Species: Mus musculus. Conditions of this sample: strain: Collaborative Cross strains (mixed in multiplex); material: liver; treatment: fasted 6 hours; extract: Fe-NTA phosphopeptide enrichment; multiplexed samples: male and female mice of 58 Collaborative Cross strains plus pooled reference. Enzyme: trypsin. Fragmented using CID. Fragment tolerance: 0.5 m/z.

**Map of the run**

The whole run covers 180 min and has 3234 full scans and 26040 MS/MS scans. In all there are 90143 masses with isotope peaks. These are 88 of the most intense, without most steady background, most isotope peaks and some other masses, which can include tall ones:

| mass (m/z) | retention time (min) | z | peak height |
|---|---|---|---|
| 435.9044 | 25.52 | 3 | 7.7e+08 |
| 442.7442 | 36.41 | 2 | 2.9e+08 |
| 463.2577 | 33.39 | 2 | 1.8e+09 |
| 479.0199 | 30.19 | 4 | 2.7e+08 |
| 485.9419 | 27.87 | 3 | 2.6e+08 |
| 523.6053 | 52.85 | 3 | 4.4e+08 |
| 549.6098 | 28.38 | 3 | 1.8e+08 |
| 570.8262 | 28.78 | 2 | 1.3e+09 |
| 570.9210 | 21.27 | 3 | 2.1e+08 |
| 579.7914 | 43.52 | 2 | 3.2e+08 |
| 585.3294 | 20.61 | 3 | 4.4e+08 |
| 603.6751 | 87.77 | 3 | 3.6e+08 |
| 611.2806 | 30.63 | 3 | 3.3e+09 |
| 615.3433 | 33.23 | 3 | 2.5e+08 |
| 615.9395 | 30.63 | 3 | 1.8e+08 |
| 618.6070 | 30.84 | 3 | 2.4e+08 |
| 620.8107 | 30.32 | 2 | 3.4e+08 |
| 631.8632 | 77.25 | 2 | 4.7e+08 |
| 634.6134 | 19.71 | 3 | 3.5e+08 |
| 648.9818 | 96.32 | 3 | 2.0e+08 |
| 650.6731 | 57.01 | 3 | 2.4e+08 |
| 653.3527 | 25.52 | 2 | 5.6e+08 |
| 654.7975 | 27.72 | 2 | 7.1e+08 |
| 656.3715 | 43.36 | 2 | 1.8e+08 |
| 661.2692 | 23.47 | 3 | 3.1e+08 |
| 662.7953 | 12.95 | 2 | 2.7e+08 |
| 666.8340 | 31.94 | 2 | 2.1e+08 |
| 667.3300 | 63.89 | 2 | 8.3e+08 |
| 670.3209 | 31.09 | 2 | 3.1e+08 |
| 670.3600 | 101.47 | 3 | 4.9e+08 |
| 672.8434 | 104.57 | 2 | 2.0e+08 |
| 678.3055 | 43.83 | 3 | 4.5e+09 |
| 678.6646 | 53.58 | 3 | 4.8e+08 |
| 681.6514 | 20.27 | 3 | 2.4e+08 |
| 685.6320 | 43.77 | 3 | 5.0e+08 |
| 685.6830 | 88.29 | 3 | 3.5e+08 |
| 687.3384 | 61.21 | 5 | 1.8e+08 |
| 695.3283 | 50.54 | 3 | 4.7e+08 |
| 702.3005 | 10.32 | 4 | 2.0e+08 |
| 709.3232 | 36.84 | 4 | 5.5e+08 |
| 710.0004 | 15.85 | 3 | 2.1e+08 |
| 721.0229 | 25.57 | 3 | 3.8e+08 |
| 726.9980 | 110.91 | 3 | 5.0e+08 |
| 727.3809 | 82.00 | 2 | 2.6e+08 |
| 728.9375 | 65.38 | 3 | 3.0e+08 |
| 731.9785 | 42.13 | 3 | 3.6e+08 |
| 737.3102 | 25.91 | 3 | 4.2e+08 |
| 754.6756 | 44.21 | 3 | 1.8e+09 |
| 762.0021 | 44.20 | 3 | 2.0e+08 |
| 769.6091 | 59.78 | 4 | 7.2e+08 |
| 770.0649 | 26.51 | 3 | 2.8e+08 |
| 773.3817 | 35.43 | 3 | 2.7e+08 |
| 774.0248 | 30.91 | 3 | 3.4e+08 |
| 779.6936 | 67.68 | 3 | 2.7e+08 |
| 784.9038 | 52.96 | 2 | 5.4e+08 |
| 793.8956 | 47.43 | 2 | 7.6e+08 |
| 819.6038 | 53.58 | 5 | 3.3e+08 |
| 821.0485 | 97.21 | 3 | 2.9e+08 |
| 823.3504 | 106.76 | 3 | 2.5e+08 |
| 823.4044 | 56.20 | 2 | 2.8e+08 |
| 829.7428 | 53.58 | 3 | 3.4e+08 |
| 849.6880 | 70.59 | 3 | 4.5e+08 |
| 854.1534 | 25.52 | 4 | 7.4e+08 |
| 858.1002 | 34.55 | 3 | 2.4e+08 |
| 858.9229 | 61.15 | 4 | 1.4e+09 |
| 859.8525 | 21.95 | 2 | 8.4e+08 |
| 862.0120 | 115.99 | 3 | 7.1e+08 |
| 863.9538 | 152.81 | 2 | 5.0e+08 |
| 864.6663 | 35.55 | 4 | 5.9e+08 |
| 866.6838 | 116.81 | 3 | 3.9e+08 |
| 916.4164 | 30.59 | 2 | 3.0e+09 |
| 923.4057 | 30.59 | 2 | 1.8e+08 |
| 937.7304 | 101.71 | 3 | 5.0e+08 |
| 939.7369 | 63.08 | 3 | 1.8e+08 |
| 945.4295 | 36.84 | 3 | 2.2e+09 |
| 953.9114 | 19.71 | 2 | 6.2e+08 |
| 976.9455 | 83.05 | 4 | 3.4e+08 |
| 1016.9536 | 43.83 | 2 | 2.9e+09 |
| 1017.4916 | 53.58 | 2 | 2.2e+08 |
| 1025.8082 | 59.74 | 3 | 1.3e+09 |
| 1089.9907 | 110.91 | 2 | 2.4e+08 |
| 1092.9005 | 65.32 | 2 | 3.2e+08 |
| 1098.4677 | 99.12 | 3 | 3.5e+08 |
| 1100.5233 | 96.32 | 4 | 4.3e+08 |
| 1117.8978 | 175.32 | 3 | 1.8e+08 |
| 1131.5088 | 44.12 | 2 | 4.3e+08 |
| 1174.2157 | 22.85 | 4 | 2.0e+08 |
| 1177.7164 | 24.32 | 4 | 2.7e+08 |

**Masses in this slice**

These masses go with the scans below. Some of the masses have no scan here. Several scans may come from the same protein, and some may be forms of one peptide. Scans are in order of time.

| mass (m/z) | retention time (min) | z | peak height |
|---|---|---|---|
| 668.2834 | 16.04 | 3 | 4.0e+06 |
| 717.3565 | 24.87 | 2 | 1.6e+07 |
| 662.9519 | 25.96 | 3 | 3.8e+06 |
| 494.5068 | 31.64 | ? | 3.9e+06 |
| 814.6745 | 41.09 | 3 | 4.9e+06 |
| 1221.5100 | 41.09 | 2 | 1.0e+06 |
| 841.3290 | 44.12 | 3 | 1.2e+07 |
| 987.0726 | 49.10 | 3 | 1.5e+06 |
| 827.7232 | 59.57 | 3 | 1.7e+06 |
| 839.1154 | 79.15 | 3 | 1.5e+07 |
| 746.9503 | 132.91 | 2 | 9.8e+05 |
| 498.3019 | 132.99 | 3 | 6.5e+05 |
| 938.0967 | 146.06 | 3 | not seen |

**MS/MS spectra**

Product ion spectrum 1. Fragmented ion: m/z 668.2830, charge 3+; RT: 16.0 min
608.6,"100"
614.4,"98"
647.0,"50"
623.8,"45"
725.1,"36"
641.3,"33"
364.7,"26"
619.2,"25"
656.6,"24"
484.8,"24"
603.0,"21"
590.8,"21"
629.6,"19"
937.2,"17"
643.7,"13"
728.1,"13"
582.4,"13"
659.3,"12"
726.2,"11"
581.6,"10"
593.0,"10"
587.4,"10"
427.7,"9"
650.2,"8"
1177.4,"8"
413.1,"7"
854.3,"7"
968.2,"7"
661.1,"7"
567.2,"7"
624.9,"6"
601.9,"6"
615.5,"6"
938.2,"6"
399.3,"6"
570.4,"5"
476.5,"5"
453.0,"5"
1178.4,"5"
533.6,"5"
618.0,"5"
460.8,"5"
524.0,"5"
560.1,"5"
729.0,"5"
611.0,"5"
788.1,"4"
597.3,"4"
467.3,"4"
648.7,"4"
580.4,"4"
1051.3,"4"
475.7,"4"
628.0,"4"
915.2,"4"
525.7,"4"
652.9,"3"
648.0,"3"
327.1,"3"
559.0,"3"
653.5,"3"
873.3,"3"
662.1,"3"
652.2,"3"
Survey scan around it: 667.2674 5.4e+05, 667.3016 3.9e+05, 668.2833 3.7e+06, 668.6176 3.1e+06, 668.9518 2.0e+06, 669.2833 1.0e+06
Leading candidate: [TMT6plex]-M[Oxidation]FSNPDNGS[Phospho]PAM[Oxidation]THR [very strong, 99%]
Source protein: Electrogenic sodium bicarbonate cotransporter 1 (Slc4a4, O88343)
Interpreted peaks:
ion	m/z
y(6)^2+	364.7
y(3)	413.1
y(8)-98^2+	427.7
y(8)^2+	476.5
y(9)-98^2+	484.8
b(2)	524.0
y(9)^2+	533.6
y(4)	560.1
y(11)-98^2+	590.8
b(3)	611.0
b(4)	725.1
b(4) M+1	726.2
y(6)	728.1
y(6) M+1	729.0
y(8)-98	854.3
b(6)	937.2
b(6) M+1	938.2
y(9)-98	968.2
b(7)	1051.3
b(9)-98	1177.4
b(9)-98 M+1	1178.4

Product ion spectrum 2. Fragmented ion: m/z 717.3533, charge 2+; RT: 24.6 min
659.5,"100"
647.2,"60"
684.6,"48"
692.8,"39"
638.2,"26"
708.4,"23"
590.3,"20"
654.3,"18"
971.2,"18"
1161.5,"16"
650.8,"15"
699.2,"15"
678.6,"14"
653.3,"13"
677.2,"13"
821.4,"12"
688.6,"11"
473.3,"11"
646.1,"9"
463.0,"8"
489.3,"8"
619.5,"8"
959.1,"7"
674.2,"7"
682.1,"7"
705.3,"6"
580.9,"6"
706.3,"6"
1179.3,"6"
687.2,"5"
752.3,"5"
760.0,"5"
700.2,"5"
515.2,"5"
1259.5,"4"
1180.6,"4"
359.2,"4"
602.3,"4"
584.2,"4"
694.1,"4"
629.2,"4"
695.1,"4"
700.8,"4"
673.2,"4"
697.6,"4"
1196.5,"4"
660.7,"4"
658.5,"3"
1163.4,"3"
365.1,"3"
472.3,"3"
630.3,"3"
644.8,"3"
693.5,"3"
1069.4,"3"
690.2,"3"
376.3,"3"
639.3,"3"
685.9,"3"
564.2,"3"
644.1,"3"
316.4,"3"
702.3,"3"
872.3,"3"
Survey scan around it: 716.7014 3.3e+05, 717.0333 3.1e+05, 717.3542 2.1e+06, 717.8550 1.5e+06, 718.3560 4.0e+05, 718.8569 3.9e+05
Leading candidate: [TMT6plex]-ERS[Phospho]STFLER [weak, 40%]; or [TMT6plex]-ERSS[Phospho]TFLER [very weak, 35%]; or [TMT6plex]-ERSST[Phospho]FLER [very weak, 15%]
The site of the modification is ambiguous.
Source protein: Electrogenic sodium bicarbonate cotransporter 1 (Slc4a4, O88343)
Interpreted peaks (best match):
ion	m/z
b(1)	359.2
b(2)	515.2
y(4)	564.2
b(3)-98	584.2
a(3)	654.3
p-18^2+	708.4
y(7)-98	821.4
b(8)-98	1161.5
b(8)	1259.5

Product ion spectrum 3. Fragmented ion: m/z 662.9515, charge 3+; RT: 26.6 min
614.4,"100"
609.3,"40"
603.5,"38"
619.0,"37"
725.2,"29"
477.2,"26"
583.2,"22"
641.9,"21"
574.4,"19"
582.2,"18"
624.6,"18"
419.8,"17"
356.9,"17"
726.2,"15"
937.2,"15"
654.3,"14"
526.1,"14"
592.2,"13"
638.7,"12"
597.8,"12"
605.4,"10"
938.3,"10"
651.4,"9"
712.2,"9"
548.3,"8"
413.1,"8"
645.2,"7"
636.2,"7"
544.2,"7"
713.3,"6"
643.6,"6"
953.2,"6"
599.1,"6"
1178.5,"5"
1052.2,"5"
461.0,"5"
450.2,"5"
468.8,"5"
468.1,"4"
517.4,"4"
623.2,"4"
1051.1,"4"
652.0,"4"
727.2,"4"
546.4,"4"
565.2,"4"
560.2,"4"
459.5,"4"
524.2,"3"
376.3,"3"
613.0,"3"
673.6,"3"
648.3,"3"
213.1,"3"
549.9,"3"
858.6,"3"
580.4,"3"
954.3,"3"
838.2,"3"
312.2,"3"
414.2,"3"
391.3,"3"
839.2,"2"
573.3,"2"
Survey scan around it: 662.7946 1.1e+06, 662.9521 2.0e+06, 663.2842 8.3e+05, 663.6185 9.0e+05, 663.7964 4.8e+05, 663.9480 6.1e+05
Relative to scan 1, this peptide measures about 15.99 Da lighter. Recurring here: that scan's b(2), b(4), b(6) and y(3). Moved by the same mass, divided by the ion's charge: that scan's y(4) to 544.2, y(6) to 712.2, y(8)^2+ to 468.8.
Leading candidate: [TMT6plex]-M[Oxidation]FSNPDNGS[Phospho]PAMTHR [very strong, 98%]
Source protein: Electrogenic sodium bicarbonate cotransporter 1 (Slc4a4, O88343)
Interpreted peaks:
ion	m/z
y(2)	312.2
y(7)-98^2+	391.3
y(3)	413.1
y(3) M+1	414.2
y(8)-98^2+	419.8
y(8)^2+	468.8
b(2)	524.2
y(4)	544.2
y(10)-18^2+	574.4
y(10)^2+ or a(3)	583.2
b(9)^2+	638.7
y(6)	712.2
b(4)	725.2
b(4) M+1	726.2
b(6)	937.2
b(6) M+1	938.3

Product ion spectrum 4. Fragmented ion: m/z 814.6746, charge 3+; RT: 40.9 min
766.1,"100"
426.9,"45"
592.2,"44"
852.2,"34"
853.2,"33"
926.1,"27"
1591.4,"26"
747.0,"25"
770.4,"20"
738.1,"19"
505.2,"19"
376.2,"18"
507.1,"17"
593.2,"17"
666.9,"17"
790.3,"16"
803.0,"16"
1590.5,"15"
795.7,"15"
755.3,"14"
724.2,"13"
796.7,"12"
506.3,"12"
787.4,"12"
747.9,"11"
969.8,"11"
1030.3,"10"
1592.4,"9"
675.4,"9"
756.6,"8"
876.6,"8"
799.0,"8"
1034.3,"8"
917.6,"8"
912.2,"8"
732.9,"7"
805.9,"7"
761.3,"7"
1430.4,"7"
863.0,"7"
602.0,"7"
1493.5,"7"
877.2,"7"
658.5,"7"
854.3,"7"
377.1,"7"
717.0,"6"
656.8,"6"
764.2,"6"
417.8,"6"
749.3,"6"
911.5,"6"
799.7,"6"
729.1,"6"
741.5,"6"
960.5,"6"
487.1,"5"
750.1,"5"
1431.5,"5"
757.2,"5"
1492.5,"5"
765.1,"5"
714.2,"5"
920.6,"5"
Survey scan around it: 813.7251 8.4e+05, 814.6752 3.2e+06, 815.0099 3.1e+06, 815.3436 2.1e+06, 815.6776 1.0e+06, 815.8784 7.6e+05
Leading candidate: [TMT6plex]-GSLDSDNDDS[Phospho]DC[Carbamidomethyl]PYSEK[TMT6plex] [weak, 45%]; or [TMT6plex]-GSLDS[Phospho]DNDDSDC[Carbamidomethyl]PYSEK[TMT6plex] [weak, 40%]; or [TMT6plex]-GS[Phospho]LDSDNDDSDC[Carbamidomethyl]PYSEK[TMT6plex] [very weak, 10%]
The site of the modification is ambiguous.
Source protein: Electrogenic sodium bicarbonate cotransporter 1 (Slc4a4, O88343)
Interpreted peaks (best match):
ion	m/z
y(1)	376.2
y(1) M+1	377.1
y(5)^2+	426.9
y(2)	505.2
y(6)^2+	507.1
y(3)	592.2
y(3) M+1	593.2
b(11)-98^2+	666.9
y(10)-98^2+	714.2
b(12)-98^2+	747.0
y(4)	755.3
b(12)^2+ or b(13)-98^2+	795.7
y(5)	852.2
y(12)^2+	877.2
b(14)^2+	926.1
b(11)	1430.4
b(11) M+1	1431.5
b(12)-98	1492.5
b(12)	1590.5

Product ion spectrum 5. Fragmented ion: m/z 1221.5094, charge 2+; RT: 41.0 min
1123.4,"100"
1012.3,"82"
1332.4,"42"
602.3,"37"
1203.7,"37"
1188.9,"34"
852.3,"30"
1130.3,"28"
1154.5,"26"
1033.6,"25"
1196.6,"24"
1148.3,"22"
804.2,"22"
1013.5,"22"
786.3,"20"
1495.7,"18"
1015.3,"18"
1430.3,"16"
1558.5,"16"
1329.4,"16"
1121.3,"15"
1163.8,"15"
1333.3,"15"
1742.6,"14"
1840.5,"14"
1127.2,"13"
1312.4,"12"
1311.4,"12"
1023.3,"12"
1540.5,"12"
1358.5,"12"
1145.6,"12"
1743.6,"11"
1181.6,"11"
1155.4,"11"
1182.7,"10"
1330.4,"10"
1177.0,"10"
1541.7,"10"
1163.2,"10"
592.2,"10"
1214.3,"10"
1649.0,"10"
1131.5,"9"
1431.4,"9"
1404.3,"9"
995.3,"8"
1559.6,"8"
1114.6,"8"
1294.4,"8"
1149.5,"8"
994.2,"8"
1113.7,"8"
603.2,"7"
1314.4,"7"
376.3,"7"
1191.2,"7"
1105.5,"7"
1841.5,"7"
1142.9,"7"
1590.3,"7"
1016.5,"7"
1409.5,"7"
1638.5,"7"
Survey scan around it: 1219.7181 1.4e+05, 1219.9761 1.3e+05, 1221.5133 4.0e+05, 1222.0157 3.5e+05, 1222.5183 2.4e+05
Leading candidate: [TMT6plex]-GSLDSDNDDS[Phospho]DC[Carbamidomethyl]PYSEK[TMT6plex] [very strong, 99%]
Source protein: Electrogenic sodium bicarbonate cotransporter 1 (Slc4a4, O88343)
Interpreted peaks:
ion	m/z
y(1)	376.3
y(3)	592.2
b(4)	602.3
b(4) M+1	603.2
b(6)-18	786.3
b(6)	804.2
y(5)	852.3
y(6)-18	994.2
y(6)-17	995.3
y(6)	1012.3
y(6) M+1	1013.5
b(8)-18	1015.3
y(7)	1127.2
b(9)-18	1130.3
b(9)-18 M+1	1131.5
b(9)	1148.3
b(9) M+1	1149.5
y(8)	1294.4
y(9)-98	1311.4
y(9)-98 M+1	1312.4
b(11)-98	1332.4
b(11)-98 M+1	1333.3
y(9)	1409.5
b(11)	1430.3
b(11) M+1	1431.4
y(11)-98	1540.5
y(11)-98 M+1	1541.7
b(12)	1590.3
y(11)	1638.5
y(13)-98	1742.6
y(13)-98 M+1	1743.6
y(13)	1840.5
y(13) M+1	1841.5

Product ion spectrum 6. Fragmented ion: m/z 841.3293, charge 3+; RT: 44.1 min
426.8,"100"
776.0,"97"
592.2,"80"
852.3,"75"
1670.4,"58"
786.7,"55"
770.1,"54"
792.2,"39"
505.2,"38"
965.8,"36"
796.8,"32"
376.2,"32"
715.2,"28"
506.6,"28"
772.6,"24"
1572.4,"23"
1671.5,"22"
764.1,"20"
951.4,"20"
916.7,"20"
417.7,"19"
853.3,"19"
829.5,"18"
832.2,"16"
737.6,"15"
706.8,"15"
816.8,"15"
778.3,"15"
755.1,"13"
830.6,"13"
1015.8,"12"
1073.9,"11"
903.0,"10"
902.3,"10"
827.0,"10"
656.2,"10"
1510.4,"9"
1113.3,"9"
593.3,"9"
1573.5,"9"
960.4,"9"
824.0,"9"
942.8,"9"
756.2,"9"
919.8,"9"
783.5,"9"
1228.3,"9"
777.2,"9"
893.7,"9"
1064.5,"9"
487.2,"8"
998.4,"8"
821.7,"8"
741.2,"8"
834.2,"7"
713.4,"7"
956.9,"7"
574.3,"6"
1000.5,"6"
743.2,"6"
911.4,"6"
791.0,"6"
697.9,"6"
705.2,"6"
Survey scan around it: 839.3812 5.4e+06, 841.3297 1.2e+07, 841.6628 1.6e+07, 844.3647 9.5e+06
Leading candidate: [TMT6plex]-GS[Phospho]LDSDNDDS[Phospho]DC[Carbamidomethyl]PYSEK[TMT6plex] [weak, 45%]; or [TMT6plex]-GSLDS[Phospho]DNDDS[Phospho]DC[Carbamidomethyl]PYSEK[TMT6plex] [weak, 45%]
The site of the modification is ambiguous.
Source protein: Electrogenic sodium bicarbonate cotransporter 1 (Slc4a4, O88343)
Interpreted peaks (best match):
ion	m/z
y(1)	376.2
y(5)^2+	426.8
y(2)-18	487.2
y(2)	505.2
y(6)^2+	506.6
y(3)-18	574.3
y(3)	592.2
y(3) M+1	593.3
y(9)-98^2+	656.2
y(9)^2+	705.2
b(11)-98^2+	706.8
a(5)	741.2
b(12)-98^2+	786.7
y(5)-18	834.2
y(5)	852.3
y(5) M+1	853.3
b(14)-98^2+	916.7
b(14)-18^2+	956.9
b(15)-98^2+	960.4
b(14)^2+	965.8
b(7)	998.4
b(15)-18^2+	1000.5
b(16)^2+	1073.9
b(8)	1113.3
b(9)	1228.3
b(11)	1510.4
b(12)-98	1572.4
b(12)-98 M+1	1573.5
b(12)	1670.4
b(12) M+1	1671.5

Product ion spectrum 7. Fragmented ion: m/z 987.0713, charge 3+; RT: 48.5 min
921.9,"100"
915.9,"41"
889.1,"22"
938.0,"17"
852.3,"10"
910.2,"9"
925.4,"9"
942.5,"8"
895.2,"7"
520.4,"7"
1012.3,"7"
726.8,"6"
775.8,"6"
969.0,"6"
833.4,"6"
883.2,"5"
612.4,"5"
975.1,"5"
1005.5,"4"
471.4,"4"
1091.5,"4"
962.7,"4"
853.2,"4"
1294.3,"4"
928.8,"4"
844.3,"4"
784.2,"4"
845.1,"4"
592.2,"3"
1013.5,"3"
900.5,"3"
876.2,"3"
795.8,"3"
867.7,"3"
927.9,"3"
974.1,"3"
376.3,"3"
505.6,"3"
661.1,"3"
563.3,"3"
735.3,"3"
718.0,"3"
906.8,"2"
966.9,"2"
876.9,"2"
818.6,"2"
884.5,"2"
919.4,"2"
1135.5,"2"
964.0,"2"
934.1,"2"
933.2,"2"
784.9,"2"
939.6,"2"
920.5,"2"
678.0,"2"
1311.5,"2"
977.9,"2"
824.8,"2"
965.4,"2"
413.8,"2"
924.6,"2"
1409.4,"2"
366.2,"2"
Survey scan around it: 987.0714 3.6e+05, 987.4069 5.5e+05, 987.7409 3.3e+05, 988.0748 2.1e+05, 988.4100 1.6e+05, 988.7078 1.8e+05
Against scan 5, the neutral mass is about 517.19 Da heavier. Shared peaks include that scan's y(3), y(5), y(6), y(8) and y(9).
Leading candidate: [TMT6plex]-K[TMT6plex]GS[Phospho]LDS[Phospho]DNDDS[Phospho]DC[Carbamidomethyl]PYSEK[TMT6plex] [strong, 95%]
Source protein: Electrogenic sodium bicarbonate cotransporter 1 (Slc4a4, O88343)
Interpreted peaks:
ion	m/z
b(4)-98^2+	413.8
b(5)-98^2+	471.4
y(3)	592.2
b(7)-98^2+	612.4
b(9)-98^2+	726.8
b(9)^2+	775.8
b(10)-98^2+	784.2
b(10)^2+	833.4
y(5)	852.3
y(5) M+1	853.2
b(11)-98^2+	867.7
b(12)-98^2+	925.4
b(13)-98^2+	1005.5
y(6)	1012.3
y(6) M+1	1013.5
b(15)-98^2+	1135.5
y(8)	1294.3
y(9)-98	1311.5
y(9)	1409.4

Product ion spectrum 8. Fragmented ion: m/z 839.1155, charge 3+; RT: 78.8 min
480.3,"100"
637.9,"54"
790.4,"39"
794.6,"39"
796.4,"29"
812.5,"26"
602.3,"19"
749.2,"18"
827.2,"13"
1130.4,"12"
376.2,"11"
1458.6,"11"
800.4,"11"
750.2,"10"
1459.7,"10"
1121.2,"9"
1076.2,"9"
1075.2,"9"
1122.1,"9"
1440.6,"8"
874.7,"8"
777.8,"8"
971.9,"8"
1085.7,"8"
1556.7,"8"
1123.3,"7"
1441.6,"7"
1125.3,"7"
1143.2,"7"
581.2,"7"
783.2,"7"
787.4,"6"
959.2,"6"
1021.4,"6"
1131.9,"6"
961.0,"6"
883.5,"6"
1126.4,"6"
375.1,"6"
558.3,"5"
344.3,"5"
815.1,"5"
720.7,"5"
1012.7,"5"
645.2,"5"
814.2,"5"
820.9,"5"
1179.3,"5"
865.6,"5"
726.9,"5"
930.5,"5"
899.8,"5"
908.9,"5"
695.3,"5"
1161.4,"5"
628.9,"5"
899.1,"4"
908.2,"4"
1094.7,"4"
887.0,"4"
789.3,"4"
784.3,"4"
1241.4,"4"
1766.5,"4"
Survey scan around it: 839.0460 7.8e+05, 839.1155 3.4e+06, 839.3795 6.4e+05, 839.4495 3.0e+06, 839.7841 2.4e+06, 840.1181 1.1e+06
Leading candidate: [TMT6plex]-NLTSS[Phospho]SLNDISDK[TMT6plex]PEK[TMT6plex] [moderate, 70%]; or [TMT6plex]-NLTSSS[Phospho]LNDISDK[TMT6plex]PEK[TMT6plex] [very weak, 20%]; or [TMT6plex]-NLTS[Phospho]SSLNDISDK[TMT6plex]PEK[TMT6plex] [very weak, 10%]
The site of the modification is ambiguous.
Source protein: Electrogenic sodium bicarbonate cotransporter 1 (Slc4a4, O88343)
Interpreted peaks (best match):
ion	m/z
b(1)	344.3
y(1)	376.2
y(4)^2+	480.3
b(3)	558.3
y(3)	602.3
y(7)^2+	637.9
b(4)	645.2
y(8)^2+	695.3
y(10)-17^2+ or y(10)-18^2+	800.4
b(5)	812.5
y(12)-98^2+	887.0
b(13)-98^2+	908.9
y(13)-98^2+	930.5
y(6)	1161.4
b(9)	1241.4
b(12)-98	1458.6
b(12)-98 M+1	1459.7
b(12)	1556.7

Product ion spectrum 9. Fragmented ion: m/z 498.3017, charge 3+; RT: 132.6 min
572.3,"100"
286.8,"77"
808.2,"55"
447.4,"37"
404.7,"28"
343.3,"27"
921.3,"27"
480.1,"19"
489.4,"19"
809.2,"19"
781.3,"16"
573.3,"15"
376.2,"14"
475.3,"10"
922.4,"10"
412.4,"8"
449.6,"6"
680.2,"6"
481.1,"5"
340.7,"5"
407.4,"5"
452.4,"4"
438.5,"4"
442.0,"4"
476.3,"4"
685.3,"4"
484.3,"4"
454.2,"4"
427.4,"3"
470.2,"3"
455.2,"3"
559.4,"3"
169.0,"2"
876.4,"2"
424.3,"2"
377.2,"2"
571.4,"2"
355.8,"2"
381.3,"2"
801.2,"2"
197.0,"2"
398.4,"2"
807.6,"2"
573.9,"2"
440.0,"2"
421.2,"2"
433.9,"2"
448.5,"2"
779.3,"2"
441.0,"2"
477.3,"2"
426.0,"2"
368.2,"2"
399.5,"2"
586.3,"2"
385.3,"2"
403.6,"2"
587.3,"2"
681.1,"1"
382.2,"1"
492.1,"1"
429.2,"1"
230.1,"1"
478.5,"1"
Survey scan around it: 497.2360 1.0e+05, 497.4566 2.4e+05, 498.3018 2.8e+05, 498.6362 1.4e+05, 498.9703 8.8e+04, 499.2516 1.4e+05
Leading candidate: [TMT6plex]-GS[Phospho]LLQIPVK[TMT6plex] [very strong, 99%]
Source protein: Anion exchange protein (Slc4a7, I1VGT4)
Interpreted peaks:
ion	m/z
y(3)^2+ or b(1)	286.8
b(4)^2+	340.7
y(4)^2+	343.3
b(5)-98^2+	355.8
y(1)	376.2
y(1) M+1	377.2
b(5)^2+	404.7
y(5)^2+	407.4
b(6)-98^2+	412.4
b(2)	454.2
y(2)	475.3
y(2) M+1	476.3
b(8)^2+	559.4
y(3)	572.3
y(3) M+1	573.3
b(4)	680.2
b(4) M+1	681.1
y(4)	685.3
b(5)	808.2
b(5) M+1	809.2
b(6)	921.3
b(6) M+1	922.4

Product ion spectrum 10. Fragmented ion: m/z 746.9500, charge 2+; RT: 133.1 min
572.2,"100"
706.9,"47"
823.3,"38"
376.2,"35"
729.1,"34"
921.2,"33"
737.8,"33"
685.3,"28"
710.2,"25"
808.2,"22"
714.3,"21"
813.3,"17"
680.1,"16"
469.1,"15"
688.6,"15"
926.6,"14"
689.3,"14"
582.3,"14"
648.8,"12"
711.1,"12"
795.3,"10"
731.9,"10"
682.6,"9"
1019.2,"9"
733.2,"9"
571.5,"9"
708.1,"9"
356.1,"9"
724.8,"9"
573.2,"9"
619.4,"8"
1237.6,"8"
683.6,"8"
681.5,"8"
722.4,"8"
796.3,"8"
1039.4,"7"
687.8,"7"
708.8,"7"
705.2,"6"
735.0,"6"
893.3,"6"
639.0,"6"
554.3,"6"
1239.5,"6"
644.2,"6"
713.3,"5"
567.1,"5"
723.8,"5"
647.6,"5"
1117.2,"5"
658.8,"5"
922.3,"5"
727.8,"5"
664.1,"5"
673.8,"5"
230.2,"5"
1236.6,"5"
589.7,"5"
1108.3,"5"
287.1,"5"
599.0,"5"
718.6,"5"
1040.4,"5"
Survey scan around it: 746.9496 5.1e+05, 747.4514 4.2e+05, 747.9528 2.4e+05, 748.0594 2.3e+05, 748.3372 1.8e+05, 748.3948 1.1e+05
Same neutral mass as scan 9, at another charge. Shared peaks include scan 9's b(4), b(5), b(6), y(1), y(3) and y(4).
Leading candidate: [TMT6plex]-GS[Phospho]LLQIPVK[TMT6plex] [very strong, 99%]
Source protein: Anion exchange protein (Slc4a7, I1VGT4)
Interpreted peaks:
ion	m/z
b(1)	287.1
b(2)-98	356.1
y(1)	376.2
b(3)-98	469.1
y(3)-18	554.3
b(3)	567.1
y(3)	572.2
y(3) M+1	573.2
b(4)-98	582.3
b(4)	680.1
y(4)	685.3
b(5)-98	710.2
b(5)-98 M+1	711.1
p-18^2+	737.8
b(5)	808.2
y(5)	813.3
b(6)-98	823.3
a(6)	893.3
b(6)	921.2
b(6) M+1	922.3
y(6)	926.6
y(7)	1039.4
y(7) M+1	1040.4

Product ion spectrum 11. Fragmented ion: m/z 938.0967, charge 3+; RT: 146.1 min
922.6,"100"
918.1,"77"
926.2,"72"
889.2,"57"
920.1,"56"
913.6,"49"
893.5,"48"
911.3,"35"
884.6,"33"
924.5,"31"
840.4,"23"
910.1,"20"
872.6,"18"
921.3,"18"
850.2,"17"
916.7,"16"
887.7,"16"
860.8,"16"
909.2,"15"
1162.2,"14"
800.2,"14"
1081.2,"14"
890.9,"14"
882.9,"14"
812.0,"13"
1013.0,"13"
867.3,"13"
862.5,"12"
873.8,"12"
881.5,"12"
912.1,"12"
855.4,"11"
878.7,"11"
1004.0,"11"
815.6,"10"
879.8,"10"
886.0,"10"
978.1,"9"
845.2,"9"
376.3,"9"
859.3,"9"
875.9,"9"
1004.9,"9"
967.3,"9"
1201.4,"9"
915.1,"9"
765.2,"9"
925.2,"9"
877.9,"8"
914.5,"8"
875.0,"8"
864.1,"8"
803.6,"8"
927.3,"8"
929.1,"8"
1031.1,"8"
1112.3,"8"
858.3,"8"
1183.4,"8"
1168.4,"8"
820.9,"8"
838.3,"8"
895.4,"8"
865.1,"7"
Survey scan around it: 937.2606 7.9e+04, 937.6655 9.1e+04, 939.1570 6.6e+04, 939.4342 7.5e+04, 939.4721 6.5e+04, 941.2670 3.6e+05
Leading candidate: unassigned

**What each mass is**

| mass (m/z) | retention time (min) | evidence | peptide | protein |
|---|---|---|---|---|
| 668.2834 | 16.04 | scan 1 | [TMT6plex]-M[Oxidation]FSNPDNGS[Phospho]PAM[Oxidation]THR | Slc4a4 |
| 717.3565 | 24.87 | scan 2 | [TMT6plex]-ERS[Phospho]STFLER (site uncertain) | Slc4a4 |
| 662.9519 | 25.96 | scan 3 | [TMT6plex]-M[Oxidation]FSNPDNGS[Phospho]PAMTHR | Slc4a4 |
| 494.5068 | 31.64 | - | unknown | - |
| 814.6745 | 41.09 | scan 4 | [TMT6plex]-GSLDSDNDDS[Phospho]DC[Carbamidomethyl]PYSEK[TMT6plex] (site uncertain) | Slc4a4 |
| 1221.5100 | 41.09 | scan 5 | [TMT6plex]-GSLDSDNDDS[Phospho]DC[Carbamidomethyl]PYSEK[TMT6plex] | Slc4a4 |
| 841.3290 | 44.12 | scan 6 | [TMT6plex]-GS[Phospho]LDSDNDDS[Phospho]DC[Carbamidomethyl]PYSEK[TMT6plex] (site uncertain) | Slc4a4 |
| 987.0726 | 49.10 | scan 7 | [TMT6plex]-K[TMT6plex]GS[Phospho]LDS[Phospho]DNDDS[Phospho]DC[Carbamidomethyl]PYSEK[TMT6plex] | Slc4a4 |
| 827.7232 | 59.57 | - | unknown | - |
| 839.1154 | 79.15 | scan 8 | [TMT6plex]-NLTSS[Phospho]SLNDISDK[TMT6plex]PEK[TMT6plex] (site uncertain) | Slc4a4 |
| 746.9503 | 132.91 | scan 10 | [TMT6plex]-GS[Phospho]LLQIPVK[TMT6plex] | Slc4a7 |
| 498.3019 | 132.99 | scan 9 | [TMT6plex]-GS[Phospho]LLQIPVK[TMT6plex] | Slc4a7 |
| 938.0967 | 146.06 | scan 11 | unknown | - |

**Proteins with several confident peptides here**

- Scans 1, 2, 3, 4, 5, 6, 7 and 8: 5 peptides of Electrogenic sodium bicarbonate cotransporter 1 (Slc4a4, O88343). These scans cover residues 237-267, 1024-1041 and 1067-1075 of its 1079 residues.